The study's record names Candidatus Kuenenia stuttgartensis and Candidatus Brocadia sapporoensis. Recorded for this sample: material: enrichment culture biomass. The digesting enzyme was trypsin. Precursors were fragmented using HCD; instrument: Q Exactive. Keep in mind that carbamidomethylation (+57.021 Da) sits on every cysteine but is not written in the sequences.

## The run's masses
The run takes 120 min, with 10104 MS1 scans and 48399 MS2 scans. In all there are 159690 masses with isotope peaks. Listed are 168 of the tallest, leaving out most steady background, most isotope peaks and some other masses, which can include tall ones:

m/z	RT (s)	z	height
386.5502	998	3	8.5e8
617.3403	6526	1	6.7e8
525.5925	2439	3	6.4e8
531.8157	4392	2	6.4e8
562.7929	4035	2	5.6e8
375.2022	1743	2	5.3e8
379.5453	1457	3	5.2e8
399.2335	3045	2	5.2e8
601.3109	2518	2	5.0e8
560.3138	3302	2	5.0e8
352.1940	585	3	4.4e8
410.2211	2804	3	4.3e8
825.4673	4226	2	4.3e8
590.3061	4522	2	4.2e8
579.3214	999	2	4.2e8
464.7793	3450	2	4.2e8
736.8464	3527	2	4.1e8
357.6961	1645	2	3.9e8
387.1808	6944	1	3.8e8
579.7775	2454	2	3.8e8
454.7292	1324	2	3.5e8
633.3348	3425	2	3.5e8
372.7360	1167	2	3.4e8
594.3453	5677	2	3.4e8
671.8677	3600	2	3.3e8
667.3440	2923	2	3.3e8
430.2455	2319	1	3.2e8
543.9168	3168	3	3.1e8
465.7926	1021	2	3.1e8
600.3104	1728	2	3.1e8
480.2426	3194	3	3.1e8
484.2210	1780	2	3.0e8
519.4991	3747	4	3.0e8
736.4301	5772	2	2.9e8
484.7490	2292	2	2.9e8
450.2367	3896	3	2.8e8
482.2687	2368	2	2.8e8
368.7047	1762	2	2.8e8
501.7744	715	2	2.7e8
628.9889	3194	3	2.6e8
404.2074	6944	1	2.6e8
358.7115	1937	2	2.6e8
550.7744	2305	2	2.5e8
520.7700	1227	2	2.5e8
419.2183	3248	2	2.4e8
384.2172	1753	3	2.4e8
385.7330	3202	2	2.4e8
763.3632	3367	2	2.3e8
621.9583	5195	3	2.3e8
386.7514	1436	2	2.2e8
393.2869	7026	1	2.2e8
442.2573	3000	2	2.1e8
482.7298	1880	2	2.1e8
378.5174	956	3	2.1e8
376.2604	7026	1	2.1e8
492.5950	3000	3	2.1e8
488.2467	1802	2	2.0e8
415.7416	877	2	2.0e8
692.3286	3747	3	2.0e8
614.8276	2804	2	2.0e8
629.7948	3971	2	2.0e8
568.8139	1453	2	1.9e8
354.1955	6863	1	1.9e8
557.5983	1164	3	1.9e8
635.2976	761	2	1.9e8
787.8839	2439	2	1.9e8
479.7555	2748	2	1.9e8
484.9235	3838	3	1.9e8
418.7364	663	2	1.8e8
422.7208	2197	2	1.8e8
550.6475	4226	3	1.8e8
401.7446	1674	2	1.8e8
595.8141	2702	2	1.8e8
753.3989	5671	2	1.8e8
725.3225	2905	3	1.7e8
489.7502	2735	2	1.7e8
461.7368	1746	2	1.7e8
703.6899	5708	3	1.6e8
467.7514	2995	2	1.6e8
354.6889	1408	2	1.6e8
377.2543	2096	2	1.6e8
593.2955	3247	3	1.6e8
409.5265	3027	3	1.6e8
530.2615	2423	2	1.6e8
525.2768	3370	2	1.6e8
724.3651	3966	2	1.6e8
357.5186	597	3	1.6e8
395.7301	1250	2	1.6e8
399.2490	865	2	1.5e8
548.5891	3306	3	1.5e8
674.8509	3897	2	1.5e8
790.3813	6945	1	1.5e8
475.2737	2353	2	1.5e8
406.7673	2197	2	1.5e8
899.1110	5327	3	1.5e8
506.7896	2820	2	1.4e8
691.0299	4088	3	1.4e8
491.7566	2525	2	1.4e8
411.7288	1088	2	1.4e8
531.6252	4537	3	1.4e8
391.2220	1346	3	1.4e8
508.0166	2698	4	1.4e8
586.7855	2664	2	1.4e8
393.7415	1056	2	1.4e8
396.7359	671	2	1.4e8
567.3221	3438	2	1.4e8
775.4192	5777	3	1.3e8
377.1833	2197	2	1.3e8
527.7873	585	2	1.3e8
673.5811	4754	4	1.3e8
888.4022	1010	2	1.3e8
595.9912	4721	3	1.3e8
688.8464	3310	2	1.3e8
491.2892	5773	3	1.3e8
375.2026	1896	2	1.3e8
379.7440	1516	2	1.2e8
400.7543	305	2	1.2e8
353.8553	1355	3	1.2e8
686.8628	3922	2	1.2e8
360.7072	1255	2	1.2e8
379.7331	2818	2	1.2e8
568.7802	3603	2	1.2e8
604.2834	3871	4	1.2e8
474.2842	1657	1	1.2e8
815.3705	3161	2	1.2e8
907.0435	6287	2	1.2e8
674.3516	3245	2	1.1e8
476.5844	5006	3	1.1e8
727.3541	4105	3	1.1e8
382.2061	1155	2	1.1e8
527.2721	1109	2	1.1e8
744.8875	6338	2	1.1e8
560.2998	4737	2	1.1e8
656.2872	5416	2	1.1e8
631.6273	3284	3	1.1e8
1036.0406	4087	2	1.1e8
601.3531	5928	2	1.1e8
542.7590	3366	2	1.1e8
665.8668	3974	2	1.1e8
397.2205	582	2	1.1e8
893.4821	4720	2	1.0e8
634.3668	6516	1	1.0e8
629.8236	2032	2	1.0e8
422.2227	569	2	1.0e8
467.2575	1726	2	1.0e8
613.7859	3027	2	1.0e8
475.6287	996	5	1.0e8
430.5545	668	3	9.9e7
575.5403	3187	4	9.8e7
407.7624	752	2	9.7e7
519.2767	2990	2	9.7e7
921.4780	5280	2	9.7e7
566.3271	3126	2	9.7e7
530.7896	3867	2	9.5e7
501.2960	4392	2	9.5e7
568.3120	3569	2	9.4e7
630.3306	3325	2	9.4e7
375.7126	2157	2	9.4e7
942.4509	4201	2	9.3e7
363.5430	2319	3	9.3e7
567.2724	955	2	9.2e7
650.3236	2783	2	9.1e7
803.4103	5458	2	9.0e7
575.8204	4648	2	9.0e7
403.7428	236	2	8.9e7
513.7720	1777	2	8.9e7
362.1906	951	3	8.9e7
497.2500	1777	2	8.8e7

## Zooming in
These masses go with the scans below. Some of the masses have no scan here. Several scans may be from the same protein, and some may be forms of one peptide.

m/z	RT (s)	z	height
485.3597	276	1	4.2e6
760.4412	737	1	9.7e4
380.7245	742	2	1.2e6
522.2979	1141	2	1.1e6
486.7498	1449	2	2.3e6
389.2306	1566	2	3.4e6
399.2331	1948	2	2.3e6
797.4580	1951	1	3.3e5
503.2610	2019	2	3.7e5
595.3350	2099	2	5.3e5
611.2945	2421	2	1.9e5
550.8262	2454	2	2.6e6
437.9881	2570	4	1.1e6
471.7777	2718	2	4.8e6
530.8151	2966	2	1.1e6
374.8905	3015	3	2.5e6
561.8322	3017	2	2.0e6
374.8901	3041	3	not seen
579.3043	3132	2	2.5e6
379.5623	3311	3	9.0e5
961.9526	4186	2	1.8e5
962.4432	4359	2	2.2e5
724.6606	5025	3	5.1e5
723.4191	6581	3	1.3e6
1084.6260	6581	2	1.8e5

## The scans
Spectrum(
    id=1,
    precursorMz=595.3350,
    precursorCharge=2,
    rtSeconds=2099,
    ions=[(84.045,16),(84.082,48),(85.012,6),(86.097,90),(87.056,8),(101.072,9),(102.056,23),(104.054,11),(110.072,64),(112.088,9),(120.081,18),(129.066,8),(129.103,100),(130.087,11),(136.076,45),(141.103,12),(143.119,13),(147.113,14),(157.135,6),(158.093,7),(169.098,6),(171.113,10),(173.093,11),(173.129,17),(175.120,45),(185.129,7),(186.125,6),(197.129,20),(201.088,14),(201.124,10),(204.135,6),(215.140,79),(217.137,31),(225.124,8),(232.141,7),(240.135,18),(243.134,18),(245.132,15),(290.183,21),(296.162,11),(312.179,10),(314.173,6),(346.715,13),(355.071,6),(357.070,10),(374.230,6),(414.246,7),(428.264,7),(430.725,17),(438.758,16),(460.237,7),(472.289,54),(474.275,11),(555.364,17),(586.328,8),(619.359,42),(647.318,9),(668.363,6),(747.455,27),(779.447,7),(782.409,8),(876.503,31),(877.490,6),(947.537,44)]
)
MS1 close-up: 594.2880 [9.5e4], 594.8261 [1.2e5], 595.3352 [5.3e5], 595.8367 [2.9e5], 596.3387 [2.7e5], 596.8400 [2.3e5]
Annotation: Imm-E-H2O 84.045; Imm-K-NH3 84.082; Imm-L/I 86.097; a1 102.056; Imm-R-NH3 112.088; Imm-F 120.081; int IA-CO 157.135; y1-NH3 158.093; int AE-CO 173.093; int VT-CO 173.129; y1 175.120; int IA 185.129; int PV 197.129; int AE 201.088; int VT 201.124; a2 215.140; b2-H2O 225.124; b2 243.134; int FP 245.132; b3-H2O 296.162; b3 314.173; y6(2+) 374.230; y7(2+) 438.758; y4 472.289; y8(2+) 474.275; prec-H2O(2+) 586.328; y5 619.359; y6 747.455; y7 876.503; y8 947.537
Proposed peptides:
1) EIAEKFPVTR [0.99]
From: Putative membrane protein (KsCSTR_32020, Q1Q4S6, Kuenenia stuttgartiensis)

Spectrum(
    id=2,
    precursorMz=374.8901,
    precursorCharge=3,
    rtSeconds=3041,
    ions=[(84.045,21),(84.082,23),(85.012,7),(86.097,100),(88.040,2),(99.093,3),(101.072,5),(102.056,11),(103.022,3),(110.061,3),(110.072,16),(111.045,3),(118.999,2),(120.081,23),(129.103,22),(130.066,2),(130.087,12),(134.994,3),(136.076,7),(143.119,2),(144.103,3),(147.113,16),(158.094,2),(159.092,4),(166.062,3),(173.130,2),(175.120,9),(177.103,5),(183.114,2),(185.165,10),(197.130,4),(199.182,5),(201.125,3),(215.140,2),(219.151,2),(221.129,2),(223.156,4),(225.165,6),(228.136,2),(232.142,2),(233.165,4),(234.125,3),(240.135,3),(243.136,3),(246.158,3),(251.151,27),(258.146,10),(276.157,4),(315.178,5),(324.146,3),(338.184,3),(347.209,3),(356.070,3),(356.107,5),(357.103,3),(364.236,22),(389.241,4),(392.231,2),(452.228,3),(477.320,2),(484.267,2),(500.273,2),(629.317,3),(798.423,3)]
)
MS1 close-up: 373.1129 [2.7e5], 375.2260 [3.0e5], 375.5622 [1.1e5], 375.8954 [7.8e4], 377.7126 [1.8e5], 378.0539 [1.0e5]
Annotation: Imm-E-H2O 84.045; Imm-K-NH3 84.082; Imm-L/I 86.097; Imm-Q 101.072; Imm-E 102.056; Imm-H 110.072; y1-H2O 129.103; y2-NH3(2+) 130.066; y1-NH3 130.087; y1 147.113; int EL-CO 215.140; a2 223.156; int EL 243.136; b2 251.151; y2-H2O 258.146; y2 276.157; b3 364.236; y3 389.241; b4 477.320; y4-H2O 500.273; y5-NH3 629.317
Proposed peptides:
1) LHILQELEK [0.99]
From: Polyribonucleotide nucleotidyltransferase (pnp, Q1PVN2, Kuenenia stuttgartiensis)

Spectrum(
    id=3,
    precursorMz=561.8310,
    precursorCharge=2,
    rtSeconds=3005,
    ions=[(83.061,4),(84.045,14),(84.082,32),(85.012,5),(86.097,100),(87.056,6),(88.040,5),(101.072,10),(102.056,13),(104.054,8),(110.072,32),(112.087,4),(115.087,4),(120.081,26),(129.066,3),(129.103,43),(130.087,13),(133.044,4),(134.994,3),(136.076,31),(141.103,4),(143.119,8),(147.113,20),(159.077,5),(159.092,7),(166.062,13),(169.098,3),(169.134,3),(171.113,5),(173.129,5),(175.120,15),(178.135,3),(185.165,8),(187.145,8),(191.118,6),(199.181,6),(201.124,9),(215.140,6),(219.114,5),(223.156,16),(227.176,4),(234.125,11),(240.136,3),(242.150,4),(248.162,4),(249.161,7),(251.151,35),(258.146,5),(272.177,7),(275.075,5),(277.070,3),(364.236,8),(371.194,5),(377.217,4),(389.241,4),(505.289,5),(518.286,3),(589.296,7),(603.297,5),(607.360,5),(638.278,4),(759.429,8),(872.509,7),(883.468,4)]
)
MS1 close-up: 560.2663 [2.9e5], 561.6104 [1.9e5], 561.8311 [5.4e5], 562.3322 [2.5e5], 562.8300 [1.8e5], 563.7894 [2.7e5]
The same neutral mass as scan 2, at another charge. Shared peaks include scan 2's b2, b3, y1 and y3.
Annotation: Imm-E-H2O 84.045; Imm-K-NH3 84.082; Imm-L/I 86.097; Imm-Q 101.072; Imm-E 102.056; Imm-H 110.072; y1-H2O 129.103; y1-NH3 130.087; y1 147.113; a2 223.156; b2 251.151; y2-H2O 258.146; b3 364.236; int LQE 371.194; y3 389.241; y8(2+) 505.289; y4 518.286; y6 759.429; y7 872.509
Proposed peptides:
1) LHILQELEK [0.99]
From: Polyribonucleotide nucleotidyltransferase (pnp, Q1PVN2, Kuenenia stuttgartiensis)

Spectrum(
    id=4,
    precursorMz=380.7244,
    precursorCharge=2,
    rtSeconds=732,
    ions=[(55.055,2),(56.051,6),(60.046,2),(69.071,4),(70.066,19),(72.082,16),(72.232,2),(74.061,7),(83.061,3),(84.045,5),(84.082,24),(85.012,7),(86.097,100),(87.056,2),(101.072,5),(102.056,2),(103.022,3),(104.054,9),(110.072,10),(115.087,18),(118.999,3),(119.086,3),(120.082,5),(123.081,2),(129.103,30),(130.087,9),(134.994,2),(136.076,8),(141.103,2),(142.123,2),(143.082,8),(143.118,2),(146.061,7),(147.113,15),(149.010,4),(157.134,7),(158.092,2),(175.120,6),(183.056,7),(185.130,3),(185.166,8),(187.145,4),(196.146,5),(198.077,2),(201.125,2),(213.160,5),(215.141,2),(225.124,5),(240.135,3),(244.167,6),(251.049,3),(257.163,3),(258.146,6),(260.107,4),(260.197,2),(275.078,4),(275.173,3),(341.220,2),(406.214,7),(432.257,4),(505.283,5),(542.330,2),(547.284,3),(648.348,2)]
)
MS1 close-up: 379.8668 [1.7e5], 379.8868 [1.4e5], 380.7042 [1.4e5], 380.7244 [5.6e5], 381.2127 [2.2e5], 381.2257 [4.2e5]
Annotation: Imm-V 72.082; Imm-Q-NH3 84.045; Imm-K-NH3 84.082; Imm-L/I 86.097; Imm-Q 101.072; Imm-M 104.054; a2 115.087; y1-H2O 129.103; y1-NH3 130.087; b2 143.082; y1 147.113; int AI-CO 157.134; int AI 185.130; int IV-CO 185.166; int IV 213.160; y2-H2O 257.163; y2-NH3 258.146; int MQ 260.107; y2 275.173; y3 406.214; y4 505.283
Proposed peptides:
1) AAIVMQK [0.98]
From: N-acetylmuramic acid 6-phosphate etherase (murQ, Q1Q604, Kuenenia stuttgartiensis)

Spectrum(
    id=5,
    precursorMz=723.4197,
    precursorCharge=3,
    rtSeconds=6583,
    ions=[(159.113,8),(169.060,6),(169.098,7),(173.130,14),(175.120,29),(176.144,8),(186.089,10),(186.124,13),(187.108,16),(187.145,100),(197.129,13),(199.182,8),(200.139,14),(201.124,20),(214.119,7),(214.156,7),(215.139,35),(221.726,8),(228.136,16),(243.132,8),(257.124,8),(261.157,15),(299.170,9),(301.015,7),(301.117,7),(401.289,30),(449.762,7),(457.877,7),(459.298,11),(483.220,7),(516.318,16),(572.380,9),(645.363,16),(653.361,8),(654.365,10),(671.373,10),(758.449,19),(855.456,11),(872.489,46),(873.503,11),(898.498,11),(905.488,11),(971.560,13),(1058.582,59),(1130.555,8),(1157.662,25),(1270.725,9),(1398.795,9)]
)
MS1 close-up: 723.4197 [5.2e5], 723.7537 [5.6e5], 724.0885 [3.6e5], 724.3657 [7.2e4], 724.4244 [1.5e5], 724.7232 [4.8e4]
Annotation: int VS-CO 159.113; int VS-H2O 169.098; int IS-CO 173.130; y1 175.120; int GQ 186.089; int VN-CO 186.124; int VS 187.108; a2 187.145; b2-H2O 197.129; int VQ-CO 200.139; int IS 201.124; int VN 214.119; b2 215.139; int VQ 228.136; int GQA 257.124; int LGQ 299.170; y3 401.289; y4 516.318; y5 645.363; b7-H2O 653.361; b7 671.373; y6 758.449; y7-NH3 855.456; y7 872.489; b9 898.498; y8 971.560; y9 1058.582; y10 1157.662; y11 1270.725; y12 1398.795
Proposed peptides:
1) TISLGQAVQIVSVNLEDLLR [0.99]
From: Putative membrane protein (KsCSTR_32020, Q1Q4S6, Kuenenia stuttgartiensis)

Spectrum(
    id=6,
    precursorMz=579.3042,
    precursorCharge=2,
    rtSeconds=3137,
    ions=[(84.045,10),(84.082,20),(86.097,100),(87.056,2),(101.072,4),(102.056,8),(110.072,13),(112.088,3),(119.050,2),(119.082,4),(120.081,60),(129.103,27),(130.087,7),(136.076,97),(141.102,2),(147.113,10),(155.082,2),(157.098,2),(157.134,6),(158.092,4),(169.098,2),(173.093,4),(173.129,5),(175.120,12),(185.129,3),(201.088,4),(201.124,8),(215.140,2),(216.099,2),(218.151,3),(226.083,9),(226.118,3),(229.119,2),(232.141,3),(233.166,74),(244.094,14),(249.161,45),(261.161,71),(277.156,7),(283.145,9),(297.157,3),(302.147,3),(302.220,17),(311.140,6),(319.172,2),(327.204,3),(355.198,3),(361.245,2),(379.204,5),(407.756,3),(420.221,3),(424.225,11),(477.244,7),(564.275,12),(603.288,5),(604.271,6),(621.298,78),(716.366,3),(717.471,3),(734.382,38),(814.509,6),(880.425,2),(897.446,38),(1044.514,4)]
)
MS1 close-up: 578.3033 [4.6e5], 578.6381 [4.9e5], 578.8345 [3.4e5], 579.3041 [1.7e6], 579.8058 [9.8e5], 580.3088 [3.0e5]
Annotation: Imm-L/I 86.097; Imm-R-NH3 112.088; Imm-F 120.081; Imm-Y 136.076; y1-NH3 158.092; y1 175.120; y2 232.141; a2 233.166; int YI-CO 249.161; b2 261.161; int YI 277.156; int FY-CO 283.145; y3-NH3 302.147; int FY 311.140; y3 319.172; y4 420.221; b3 424.225; y5 477.244; y6 564.275; y7-H2O 603.288; y7-NH3 604.271; y7 621.298; y8-H2O 716.366; y8 734.382; y9-NH3 880.425; y9 897.446; y10 1044.514
Proposed peptides:
1) LFYIGSGTSGR [0.99]
From: N-acetylmuramic acid 6-phosphate etherase (murQ, Q1Q604, Kuenenia stuttgartiensis)

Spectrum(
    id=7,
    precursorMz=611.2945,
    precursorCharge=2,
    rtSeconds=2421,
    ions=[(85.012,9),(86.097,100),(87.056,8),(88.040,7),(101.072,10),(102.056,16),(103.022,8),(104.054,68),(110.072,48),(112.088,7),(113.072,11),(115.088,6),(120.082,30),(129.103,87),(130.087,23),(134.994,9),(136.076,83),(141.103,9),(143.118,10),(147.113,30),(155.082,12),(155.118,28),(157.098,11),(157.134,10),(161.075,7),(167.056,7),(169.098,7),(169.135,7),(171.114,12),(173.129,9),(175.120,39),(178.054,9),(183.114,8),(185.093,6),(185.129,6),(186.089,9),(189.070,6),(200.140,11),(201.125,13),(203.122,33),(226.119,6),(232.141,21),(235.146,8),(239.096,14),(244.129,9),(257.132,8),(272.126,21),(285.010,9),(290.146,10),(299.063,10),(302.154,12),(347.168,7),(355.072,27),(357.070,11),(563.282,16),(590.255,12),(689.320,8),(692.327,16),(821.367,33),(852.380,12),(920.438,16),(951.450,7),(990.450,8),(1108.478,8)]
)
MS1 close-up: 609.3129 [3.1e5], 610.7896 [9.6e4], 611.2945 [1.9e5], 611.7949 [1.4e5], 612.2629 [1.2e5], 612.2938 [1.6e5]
Annotation: Imm-L/I 86.097; Imm-E 102.056; Imm-M 104.054; Imm-R-NH3 112.088; a2 143.118; b2 171.114; y1 175.120; b3 302.154; y5 563.282; y6 692.327; y7 821.367; y8 920.438
Proposed peptides:
1) LGMVEEATSER [0.99]
From: Uncharacterized protein (KsCSTR_24740, Q1Q410, Kuenenia stuttgartiensis)

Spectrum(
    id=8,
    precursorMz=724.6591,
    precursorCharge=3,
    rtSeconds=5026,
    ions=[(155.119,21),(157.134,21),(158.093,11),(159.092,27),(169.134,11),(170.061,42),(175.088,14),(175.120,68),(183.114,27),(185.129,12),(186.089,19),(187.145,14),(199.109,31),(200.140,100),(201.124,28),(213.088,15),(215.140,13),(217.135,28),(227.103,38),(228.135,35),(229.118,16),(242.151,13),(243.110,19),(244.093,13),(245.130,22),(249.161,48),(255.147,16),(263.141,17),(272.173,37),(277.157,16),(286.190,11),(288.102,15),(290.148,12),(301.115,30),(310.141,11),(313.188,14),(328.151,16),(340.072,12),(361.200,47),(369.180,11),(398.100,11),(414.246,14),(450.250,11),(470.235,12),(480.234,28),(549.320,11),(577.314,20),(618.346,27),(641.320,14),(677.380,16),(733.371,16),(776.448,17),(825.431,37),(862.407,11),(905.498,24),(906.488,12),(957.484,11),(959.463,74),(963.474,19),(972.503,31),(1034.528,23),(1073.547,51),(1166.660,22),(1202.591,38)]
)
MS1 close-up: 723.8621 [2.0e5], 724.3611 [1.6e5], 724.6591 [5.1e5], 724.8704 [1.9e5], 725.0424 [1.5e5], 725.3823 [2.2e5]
Annotation: no ion series assigned
Proposed peptides: not identified

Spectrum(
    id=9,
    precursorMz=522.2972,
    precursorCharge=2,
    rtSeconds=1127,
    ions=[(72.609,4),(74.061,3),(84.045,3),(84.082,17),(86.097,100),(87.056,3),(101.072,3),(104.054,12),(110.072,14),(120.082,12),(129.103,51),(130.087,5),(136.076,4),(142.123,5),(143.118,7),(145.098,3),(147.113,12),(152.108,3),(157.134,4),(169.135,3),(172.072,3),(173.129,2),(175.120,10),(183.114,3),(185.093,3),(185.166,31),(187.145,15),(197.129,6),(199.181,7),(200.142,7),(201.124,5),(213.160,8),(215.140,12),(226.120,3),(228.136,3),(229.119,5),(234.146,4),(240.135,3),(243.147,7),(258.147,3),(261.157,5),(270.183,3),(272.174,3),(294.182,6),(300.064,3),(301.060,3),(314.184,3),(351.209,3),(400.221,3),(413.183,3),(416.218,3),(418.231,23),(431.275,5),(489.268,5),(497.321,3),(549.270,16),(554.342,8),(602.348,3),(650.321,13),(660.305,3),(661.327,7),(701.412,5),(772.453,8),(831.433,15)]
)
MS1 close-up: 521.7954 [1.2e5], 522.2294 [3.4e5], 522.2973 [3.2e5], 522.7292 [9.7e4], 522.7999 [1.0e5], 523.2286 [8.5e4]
Annotation: Imm-Q-NH3 84.045; Imm-K-NH3 84.082; Imm-L/I 86.097; Imm-Q 101.072; y1 175.120; a2 185.166; b2 213.160; b3 270.183; y7(2+) 416.218; y3 431.275; y5 661.327; y7 831.433
Proposed peptides:
1) VIGIDDQKR [0.95]
From: Polyribonucleotide nucleotidyltransferase (pnp, Q1PVN2, Kuenenia stuttgartiensis)
Further peaks fit a co-eluting peptide: GGGVAFGPKPR, 2+, precursor 521.80. Ions: b3 172.072; y2 272.174; y4 497.321; y5 554.342; y6 701.412; y7 772.453

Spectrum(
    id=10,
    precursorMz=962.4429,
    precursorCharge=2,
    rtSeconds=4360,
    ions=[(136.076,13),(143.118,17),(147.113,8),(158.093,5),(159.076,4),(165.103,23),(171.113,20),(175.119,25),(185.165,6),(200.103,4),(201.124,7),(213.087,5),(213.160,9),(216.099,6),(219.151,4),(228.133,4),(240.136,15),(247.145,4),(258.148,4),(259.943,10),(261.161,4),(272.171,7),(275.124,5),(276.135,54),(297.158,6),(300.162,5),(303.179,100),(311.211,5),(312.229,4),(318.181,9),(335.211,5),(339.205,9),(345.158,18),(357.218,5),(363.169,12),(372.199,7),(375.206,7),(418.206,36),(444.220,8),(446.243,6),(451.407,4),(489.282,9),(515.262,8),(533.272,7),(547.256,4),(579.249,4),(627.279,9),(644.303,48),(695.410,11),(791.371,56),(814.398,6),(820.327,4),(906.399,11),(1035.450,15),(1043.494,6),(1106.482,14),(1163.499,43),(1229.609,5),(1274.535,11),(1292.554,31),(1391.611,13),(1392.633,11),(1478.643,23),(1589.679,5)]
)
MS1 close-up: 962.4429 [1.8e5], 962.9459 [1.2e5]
Annotation: a2 143.118; y1-NH3 158.093; b2 171.113; y1 175.119; int QS 216.099; int VF-CO 219.151; int VF 247.145; int FQ 276.135; y3 303.179; b3 318.181; int FQS-H2O 345.158; int FQS 363.169; int VFQ 375.206; y4 418.206; b4 446.243; b5-H2O 515.262; b5 533.272; y5 547.256; y6-NH3 627.279; y6 644.303; y7 791.371; y8 906.399; y9 1035.450; y10 1106.482; y11 1163.499; y12-H2O 1274.535; y12 1292.554; y13 1391.611; y14 1478.643; y15-NH3 1589.679
Proposed peptides:
1) AVFQSVEGAEDFPEN(deam)GAR [0.99]
From: N-acetylmuramic acid 6-phosphate etherase (murQ, Q1Q604, Kuenenia stuttgartiensis)

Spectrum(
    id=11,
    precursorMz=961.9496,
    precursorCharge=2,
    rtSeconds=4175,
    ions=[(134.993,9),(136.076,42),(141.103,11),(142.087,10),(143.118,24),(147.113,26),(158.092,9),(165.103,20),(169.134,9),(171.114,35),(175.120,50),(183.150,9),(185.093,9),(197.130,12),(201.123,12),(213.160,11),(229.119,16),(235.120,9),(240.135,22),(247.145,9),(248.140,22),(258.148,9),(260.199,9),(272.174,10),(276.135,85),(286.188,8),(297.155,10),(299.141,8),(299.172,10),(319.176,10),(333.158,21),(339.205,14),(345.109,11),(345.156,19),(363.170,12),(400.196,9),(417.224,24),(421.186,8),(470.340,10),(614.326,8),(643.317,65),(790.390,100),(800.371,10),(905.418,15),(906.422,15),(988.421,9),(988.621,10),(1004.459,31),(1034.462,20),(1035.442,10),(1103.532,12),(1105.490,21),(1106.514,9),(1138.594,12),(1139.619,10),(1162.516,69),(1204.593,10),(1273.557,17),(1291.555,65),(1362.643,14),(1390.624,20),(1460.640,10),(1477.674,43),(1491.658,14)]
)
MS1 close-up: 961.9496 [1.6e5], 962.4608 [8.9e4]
Against scan 10, the neutral mass is about 0.99 Da lighter. Recurring here: that scan's b2 and y1. Moved by the same mass: scan 10's y4 to 417.224, y6 to 643.317, y7 to 790.390, y8 to 905.418, y9 to 1034.462.
Annotation: a2 143.118; y1-NH3 158.092; b2 171.114; y1 175.120; int VE-CO 201.123; int VE 229.119; int VF 247.145; int FQ-CO 248.140; int FQ 276.135; int FQS-H2O 345.156; int FQS 363.170; y4-NH3 400.196; y4 417.224; b6-H2O 614.326; y6 643.317; y7 790.390; y8 905.418; y8 13C 906.422; y9 1034.462; y10 1105.490; y11 1162.516; y12-H2O 1273.557; y12 1291.555; y13 1390.624; y14-NH3 1460.640; y14 1477.674
Proposed peptides:
1) AVFQSVEGAEDFPENGAR [0.99]
From: N-acetylmuramic acid 6-phosphate etherase (murQ, Q1Q604, Kuenenia stuttgartiensis)

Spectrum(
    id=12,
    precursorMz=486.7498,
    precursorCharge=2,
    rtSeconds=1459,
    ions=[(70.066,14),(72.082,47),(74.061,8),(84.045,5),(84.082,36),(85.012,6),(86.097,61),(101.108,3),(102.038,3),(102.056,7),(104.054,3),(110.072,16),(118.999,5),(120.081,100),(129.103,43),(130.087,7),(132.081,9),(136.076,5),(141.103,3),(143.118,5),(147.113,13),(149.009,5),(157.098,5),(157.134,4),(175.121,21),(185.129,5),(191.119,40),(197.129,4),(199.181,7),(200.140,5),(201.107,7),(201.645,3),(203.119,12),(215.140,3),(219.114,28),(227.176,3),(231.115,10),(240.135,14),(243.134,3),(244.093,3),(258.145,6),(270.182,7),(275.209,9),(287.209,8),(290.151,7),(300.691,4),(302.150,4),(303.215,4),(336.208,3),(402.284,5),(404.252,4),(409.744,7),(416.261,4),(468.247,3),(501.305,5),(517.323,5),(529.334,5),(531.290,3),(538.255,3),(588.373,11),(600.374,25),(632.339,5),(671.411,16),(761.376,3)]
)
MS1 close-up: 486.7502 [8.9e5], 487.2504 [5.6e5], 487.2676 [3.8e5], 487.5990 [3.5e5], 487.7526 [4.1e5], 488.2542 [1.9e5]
Annotation: no ion series assigned
Proposed peptides: no reliable match

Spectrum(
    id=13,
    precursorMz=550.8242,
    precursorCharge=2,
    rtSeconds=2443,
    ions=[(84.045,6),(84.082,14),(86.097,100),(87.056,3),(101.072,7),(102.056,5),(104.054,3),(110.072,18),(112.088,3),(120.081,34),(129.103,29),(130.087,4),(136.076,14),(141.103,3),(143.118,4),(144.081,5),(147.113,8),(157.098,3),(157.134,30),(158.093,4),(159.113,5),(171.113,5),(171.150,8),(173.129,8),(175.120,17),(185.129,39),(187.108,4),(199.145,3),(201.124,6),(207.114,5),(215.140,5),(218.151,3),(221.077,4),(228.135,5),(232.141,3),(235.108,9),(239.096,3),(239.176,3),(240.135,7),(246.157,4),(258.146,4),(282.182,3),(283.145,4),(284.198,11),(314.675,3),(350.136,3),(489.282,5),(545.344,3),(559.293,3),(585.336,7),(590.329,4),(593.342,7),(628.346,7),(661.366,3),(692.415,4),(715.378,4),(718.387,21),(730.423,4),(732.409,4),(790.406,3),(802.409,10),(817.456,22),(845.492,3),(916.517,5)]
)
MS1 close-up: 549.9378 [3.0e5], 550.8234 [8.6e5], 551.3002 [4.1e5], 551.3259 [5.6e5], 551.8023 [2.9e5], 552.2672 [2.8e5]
Annotation: Imm-L/I 86.097; Imm-R-NH3 112.088; int VG-CO 129.103; int GI-CO 143.118; int VG 157.098; a2 157.134; y1-NH3 158.093; int GI 171.113; int VV-CO 171.150; y1 175.120; b2 185.129; int VV 199.145; int VGA 228.135; y2 232.141; int SGI-H2O 240.135; int SGI 258.146; b3 284.198; y5 489.282; y6 590.329; y7 661.366; y8 718.387; y9 817.456; y10 916.517
Proposed peptides:
1) AIVVGATSGIGR [0.90]
From: Putative 3-oxoacyl carrier protein reductase (fabG, Q1PZC3, Kuenenia stuttgartiensis)

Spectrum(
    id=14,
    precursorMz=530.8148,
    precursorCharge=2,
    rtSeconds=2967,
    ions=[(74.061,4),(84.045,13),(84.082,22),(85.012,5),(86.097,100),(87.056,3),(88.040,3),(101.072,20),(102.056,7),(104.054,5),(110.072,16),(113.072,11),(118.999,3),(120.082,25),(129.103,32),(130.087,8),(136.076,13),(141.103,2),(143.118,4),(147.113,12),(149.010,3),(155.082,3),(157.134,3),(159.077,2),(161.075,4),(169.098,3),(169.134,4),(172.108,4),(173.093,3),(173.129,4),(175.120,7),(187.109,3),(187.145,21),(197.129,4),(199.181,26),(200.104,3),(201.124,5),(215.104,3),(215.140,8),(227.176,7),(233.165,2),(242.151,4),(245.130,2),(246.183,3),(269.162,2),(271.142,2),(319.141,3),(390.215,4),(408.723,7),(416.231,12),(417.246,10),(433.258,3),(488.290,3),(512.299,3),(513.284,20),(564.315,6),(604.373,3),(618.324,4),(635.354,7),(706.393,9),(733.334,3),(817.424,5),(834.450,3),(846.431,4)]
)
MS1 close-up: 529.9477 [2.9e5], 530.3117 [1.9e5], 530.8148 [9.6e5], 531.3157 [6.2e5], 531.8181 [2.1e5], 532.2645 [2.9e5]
Annotation: Imm-Q-NH3 84.045; Imm-K-NH3 84.082; Imm-L/I 86.097; Imm-N 87.056; Imm-Q 101.072; Imm-F 120.082; y1-H2O 129.103; y1-NH3 130.087; y1 147.113; int QA-CO 172.108; a2 199.181; int QA 200.104; b2 227.176; int LQ 242.151; y2 246.183; int QAA 271.142; int FGN 319.141; y4 417.246; y5 564.315; y6-NH3 618.324; y6 635.354; y7 706.393; y8-NH3 817.424; y8 834.450
Proposed peptides:
1) LLQAAFGNVK [0.99]
From: N-acetylmuramic acid 6-phosphate etherase (murQ, Q1Q604, Kuenenia stuttgartiensis)

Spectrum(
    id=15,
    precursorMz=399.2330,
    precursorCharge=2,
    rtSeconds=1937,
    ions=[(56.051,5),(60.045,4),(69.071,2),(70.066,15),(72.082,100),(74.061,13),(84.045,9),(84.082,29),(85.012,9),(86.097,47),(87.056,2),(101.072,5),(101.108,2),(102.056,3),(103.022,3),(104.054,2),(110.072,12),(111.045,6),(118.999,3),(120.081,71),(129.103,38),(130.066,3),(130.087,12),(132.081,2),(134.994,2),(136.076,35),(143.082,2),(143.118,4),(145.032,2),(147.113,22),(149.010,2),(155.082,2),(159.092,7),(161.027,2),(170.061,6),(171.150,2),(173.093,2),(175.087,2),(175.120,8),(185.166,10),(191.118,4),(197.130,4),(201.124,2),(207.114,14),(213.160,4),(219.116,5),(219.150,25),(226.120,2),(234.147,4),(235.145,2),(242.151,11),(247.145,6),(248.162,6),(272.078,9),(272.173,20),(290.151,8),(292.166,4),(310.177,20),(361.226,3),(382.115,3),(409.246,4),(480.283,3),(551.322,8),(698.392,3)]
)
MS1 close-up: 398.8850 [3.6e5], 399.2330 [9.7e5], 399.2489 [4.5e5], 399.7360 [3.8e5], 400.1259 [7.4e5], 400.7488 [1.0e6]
Annotation: Imm-V 72.082; Imm-K-NH3 84.082; Imm-K 101.108; Imm-F 120.081; y1-H2O 129.103; y1-NH3 130.087; Imm-Y 136.076; int AA 143.082; y1 147.113; a2 219.150; int AAV 242.151; b2 247.145; int FAA 290.151; y2-H2O 292.166; y2 310.177; y3 409.246; y4 480.283; y5 551.322; y6 698.392
Proposed peptides:
1) VFAAVYK [0.99]
From: N-acetylmuramic acid 6-phosphate etherase (murQ, Q1Q604, Kuenenia stuttgartiensis)

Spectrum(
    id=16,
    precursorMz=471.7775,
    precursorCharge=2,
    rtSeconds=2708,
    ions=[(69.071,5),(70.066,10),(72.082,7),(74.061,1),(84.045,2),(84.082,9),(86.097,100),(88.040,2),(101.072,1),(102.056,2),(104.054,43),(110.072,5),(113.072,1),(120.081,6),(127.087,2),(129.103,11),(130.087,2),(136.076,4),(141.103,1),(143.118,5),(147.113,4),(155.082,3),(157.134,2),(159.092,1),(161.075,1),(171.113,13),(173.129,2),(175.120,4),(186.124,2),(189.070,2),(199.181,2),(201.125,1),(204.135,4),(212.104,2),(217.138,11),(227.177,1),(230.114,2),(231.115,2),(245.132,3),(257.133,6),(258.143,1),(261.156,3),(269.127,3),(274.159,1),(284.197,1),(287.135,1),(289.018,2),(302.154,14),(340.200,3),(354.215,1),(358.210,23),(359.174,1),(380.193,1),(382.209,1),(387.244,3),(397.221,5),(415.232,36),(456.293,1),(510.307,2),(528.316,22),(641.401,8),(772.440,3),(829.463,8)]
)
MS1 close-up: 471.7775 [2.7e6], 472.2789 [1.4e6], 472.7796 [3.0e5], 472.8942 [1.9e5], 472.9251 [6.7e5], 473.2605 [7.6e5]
Annotation: Imm-P 70.066; Imm-K-NH3 84.082; Imm-L/I 86.097; Imm-M 104.054; int GP-CO 127.087; y1-H2O 129.103; y1-NH3 130.087; a2 143.118; y1 147.113; int GP 155.082; int GM-CO 161.075; b2 171.113; y2-H2O 186.124; int GM 189.070; int II-CO 199.181; y2 204.135; int GPG 212.104; int MI-CO 217.138; int II 227.177; int MI 245.132; y3 261.156; int GPGG 269.127; a3 274.159; int IIG 284.197; b3 302.154; y4-H2O 340.200; y4 358.210; b5-H2O 510.307; y7 641.401; y8 772.440; y9 829.463
Proposed peptides:
1) IGMIIGPGGK [0.99]
From: Polyribonucleotide nucleotidyltransferase (pnp, Q1PVN2, Kuenenia stuttgartiensis)

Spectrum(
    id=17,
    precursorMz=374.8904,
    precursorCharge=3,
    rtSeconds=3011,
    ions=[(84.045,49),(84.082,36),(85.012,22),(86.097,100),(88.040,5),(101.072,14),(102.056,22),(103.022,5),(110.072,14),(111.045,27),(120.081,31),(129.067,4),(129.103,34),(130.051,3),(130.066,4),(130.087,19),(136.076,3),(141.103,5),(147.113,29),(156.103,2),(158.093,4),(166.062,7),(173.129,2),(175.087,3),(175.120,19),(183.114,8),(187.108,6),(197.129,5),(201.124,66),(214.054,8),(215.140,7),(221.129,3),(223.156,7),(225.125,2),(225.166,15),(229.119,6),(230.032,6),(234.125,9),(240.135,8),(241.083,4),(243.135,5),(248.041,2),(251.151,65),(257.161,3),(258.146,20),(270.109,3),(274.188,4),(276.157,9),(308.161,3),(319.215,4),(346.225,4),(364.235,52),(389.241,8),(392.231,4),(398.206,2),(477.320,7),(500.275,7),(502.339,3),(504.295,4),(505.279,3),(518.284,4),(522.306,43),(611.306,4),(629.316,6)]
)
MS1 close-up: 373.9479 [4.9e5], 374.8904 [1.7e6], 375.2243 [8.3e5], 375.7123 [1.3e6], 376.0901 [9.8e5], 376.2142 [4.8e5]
Same precursor as scan 2. Shared peaks include that scan's b2, b3, b4, y1, y2 and y3.
Annotation: Imm-E-H2O 84.045; Imm-K-NH3 84.082; Imm-L/I 86.097; Imm-Q 101.072; Imm-E 102.056; Imm-H 110.072; y1-H2O 129.103; y1-NH3 130.087; y1 147.113; int EL-CO 215.140; a2 223.156; int EL-H2O 225.125; int EL 243.135; b2 251.151; y2-H2O 258.146; y2 276.157; b3-H2O 346.225; b3 364.235; y3 389.241; b4 477.320; y4-H2O 500.275; y4 518.284; y5-NH3 629.316
Proposed peptides:
1) LHILQELEK [0.99]
From: Polyribonucleotide nucleotidyltransferase (pnp, Q1PVN2, Kuenenia stuttgartiensis)

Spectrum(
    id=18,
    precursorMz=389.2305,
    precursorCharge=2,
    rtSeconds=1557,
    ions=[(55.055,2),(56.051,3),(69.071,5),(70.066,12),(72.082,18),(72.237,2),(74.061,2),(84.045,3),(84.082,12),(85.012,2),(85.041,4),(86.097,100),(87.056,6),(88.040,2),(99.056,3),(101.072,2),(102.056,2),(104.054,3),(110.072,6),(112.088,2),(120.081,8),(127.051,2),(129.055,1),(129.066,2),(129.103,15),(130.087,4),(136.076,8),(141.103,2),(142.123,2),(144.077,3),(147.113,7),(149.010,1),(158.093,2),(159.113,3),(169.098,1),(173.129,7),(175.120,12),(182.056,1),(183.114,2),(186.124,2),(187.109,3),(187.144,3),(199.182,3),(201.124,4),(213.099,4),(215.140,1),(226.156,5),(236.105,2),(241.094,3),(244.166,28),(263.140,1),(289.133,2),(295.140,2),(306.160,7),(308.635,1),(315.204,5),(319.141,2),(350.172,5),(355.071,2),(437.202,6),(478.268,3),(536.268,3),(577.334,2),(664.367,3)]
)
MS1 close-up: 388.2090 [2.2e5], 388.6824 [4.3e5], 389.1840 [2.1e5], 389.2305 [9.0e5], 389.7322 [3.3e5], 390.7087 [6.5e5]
Annotation: Imm-P 70.066; Imm-V 72.082; Imm-K-NH3 84.082; Imm-L/I 86.097; y1-H2O 129.103; y1-NH3 130.087; Imm-Y 136.076; int AP-CO 141.103; y1 147.113; int SV-CO 159.113; int AP 169.098; a2 173.129; b2-H2O 183.114; int SV 187.109; b2 201.124; y2-H2O 226.156; y2 244.166; int VY 263.140; y3 315.204; int SVY 350.172; y4 478.268; y5 577.334; y6 664.367
Proposed peptides:
1) ISVYAPK [0.99]
From: Polyribonucleotide nucleotidyltransferase (pnp, Q1PVN2, Kuenenia stuttgartiensis)

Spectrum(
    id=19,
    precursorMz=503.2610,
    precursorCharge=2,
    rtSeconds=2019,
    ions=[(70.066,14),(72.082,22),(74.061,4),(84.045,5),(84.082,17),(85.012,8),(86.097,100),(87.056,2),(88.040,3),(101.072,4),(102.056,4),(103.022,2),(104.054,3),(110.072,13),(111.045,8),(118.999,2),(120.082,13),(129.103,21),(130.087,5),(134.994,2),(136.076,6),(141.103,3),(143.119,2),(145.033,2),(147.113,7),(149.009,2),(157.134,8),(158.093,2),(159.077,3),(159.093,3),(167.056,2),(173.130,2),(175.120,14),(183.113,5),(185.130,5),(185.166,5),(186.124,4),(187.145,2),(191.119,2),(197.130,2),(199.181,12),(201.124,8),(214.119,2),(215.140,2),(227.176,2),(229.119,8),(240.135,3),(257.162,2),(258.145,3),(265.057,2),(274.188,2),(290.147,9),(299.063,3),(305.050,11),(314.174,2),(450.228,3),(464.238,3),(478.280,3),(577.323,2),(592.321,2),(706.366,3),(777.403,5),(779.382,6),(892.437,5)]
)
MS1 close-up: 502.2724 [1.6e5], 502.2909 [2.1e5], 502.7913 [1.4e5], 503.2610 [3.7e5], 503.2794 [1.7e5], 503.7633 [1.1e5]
Annotation: Imm-V 72.082; Imm-L/I 86.097; Imm-N 87.056; Imm-D 88.040; Imm-F 120.082; y1-NH3 158.093; y1 175.120; a2 201.124; b2 229.119; y2-NH3 257.162; y2 274.188; y4 478.280; y5 592.321; y6 706.366; y7 777.403; y8 892.437
Proposed peptides:
1) LDANNGFVR [0.99]
From: N-acetylmuramic acid 6-phosphate etherase (murQ, Q1Q604, Kuenenia stuttgartiensis)

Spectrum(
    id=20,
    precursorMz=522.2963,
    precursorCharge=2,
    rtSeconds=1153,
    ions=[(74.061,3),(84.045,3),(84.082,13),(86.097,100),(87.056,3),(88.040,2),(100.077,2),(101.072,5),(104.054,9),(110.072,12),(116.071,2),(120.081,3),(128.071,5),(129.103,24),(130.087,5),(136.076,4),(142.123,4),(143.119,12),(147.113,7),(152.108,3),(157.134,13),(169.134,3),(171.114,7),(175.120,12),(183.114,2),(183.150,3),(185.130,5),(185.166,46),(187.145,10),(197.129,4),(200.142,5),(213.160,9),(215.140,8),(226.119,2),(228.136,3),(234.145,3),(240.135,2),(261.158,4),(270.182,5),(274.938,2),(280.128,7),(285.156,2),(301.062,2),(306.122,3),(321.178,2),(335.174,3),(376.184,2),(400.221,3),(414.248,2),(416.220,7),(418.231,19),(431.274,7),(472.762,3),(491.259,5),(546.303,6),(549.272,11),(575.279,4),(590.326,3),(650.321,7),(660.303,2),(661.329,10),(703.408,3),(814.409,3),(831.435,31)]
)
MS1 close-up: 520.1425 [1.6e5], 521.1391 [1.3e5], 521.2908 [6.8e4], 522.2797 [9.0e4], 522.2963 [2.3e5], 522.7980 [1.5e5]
The same precursor as scan 9 and at about the same time. Shared peaks include that scan's b2, b3, y1, y3, y5, y7 and y7(2+).
Annotation: Imm-Q-NH3 84.045; Imm-K-NH3 84.082; Imm-L/I 86.097; Imm-D 88.040; Imm-Q 101.072; int IG-CO 143.119; int IG 171.114; y1 175.120; a2 185.166; b2 213.160; b3 270.182; y3-NH3 414.248; y7(2+) 416.220; y3 431.274; y8(2+) 472.762; y4 546.303; y5 661.329; y7-NH3 814.409; y7 831.435
Proposed peptides:
1) VIGIDDQKR [0.99]
From: Polyribonucleotide nucleotidyltransferase (pnp, Q1PVN2, Kuenenia stuttgartiensis)

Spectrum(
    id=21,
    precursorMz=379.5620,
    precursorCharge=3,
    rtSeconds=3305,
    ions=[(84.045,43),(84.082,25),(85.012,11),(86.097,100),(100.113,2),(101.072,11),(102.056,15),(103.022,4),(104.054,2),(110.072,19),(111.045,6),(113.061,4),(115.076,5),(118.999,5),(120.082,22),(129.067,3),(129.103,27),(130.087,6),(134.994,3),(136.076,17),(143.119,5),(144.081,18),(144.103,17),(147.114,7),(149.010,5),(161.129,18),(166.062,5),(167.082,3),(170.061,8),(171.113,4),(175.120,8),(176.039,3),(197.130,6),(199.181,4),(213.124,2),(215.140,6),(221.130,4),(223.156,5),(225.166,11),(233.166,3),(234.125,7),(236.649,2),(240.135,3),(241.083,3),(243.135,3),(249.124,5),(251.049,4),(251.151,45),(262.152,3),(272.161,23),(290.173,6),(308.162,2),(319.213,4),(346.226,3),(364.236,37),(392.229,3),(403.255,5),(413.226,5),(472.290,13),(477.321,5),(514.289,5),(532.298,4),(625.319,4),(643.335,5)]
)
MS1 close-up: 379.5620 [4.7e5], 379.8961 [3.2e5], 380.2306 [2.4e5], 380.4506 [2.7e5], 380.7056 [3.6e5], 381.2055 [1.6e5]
Compared with scan 17, this peptide measures about 14.01 Da heavier. Recurring here: that scan's b2, b3, b4 and y1. Shifted by that mass: scan 17's y2 to 290.173, y3 to 403.255, y4 to 532.298.
Annotation: Imm-E-H2O 84.045; Imm-K-NH3 84.082; Imm-L/I 86.097; Imm-Q 101.072; Imm-E 102.056; Imm-H 110.072; y1-H2O 129.103; y1-NH3 130.087; y1 147.114; int EL-CO 215.140; a2 223.156; int EL 243.135; b2 251.151; y2-H2O 272.161; y2 290.173; b3-H2O 346.226; b3 364.236; y3 403.255; b4 477.321; y4-H2O 514.289; y4 532.298; y5-NH3 643.335
Proposed peptides:
1) LHILQELE(me)K [0.80]
2) LHILQELEK(me) [0.10]
From: Polyribonucleotide nucleotidyltransferase (pnp, Q1PVN2, Kuenenia stuttgartiensis)

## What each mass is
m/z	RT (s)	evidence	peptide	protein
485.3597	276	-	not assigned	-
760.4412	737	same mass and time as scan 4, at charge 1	AAIVMQK	murQ
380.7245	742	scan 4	AAIVMQK	murQ
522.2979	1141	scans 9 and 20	VIGIDDQKR	pnp
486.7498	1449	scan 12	not assigned	-
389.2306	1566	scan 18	ISVYAPK	pnp
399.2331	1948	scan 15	VFAAVYK	murQ
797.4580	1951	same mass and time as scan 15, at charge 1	VFAAVYK	murQ
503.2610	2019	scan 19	LDANNGFVR	murQ
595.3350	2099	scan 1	EIAEKFPVTR	Putative membrane protein (Q1Q4S6)
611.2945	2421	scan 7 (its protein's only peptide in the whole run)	LGMVEEATSER	Uncharacterized protein (Q1Q410) (rests on one peptide)
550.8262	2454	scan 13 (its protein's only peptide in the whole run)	AIVVGATSGIGR	fabG (rests on one peptide)
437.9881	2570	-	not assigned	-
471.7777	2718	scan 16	IGMIIGPGGK	pnp
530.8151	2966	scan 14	LLQAAFGNVK	murQ
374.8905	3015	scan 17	LHILQELEK	pnp
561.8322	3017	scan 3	LHILQELEK	pnp
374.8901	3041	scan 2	LHILQELEK	pnp
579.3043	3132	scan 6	LFYIGSGTSGR	murQ
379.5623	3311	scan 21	LHILQELE(me)K (site uncertain)	pnp
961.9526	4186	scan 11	AVFQSVEGAEDFPENGAR	murQ
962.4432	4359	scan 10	AVFQSVEGAEDFPEN(deam)GAR	murQ
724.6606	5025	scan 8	not assigned	-
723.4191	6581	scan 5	TISLGQAVQIVSVNLEDLLR	Putative membrane protein (Q1Q4S6)
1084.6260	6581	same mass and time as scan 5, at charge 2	TISLGQAVQIVSVNLEDLLR	Putative membrane protein (Q1Q4S6)

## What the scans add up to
- Scans 1 and 5: 2 peptides of Putative membrane protein (KsCSTR_32020, Q1Q4S6, Kuenenia stuttgartiensis). These scans cover residues 12-21 and 559-578 of its 585 residues.
- Scans 2, 3, 9, 16, 17, 18, 20 and 21: 4 peptides of Polyribonucleotide nucleotidyltransferase (pnp, Q1PVN2, Kuenenia stuttgartiensis). These scans cover residues 532-540, 549-555, 566-575 and 677-685 of its 705 residues.
- Scans 4, 6, 10, 11, 14, 15 and 19: 6 peptides of N-acetylmuramic acid 6-phosphate etherase (murQ, Q1Q604, Kuenenia stuttgartiensis). These scans cover residues 52-58, 81-91, 121-138, 272-288 and 300-308 of its 313 residues.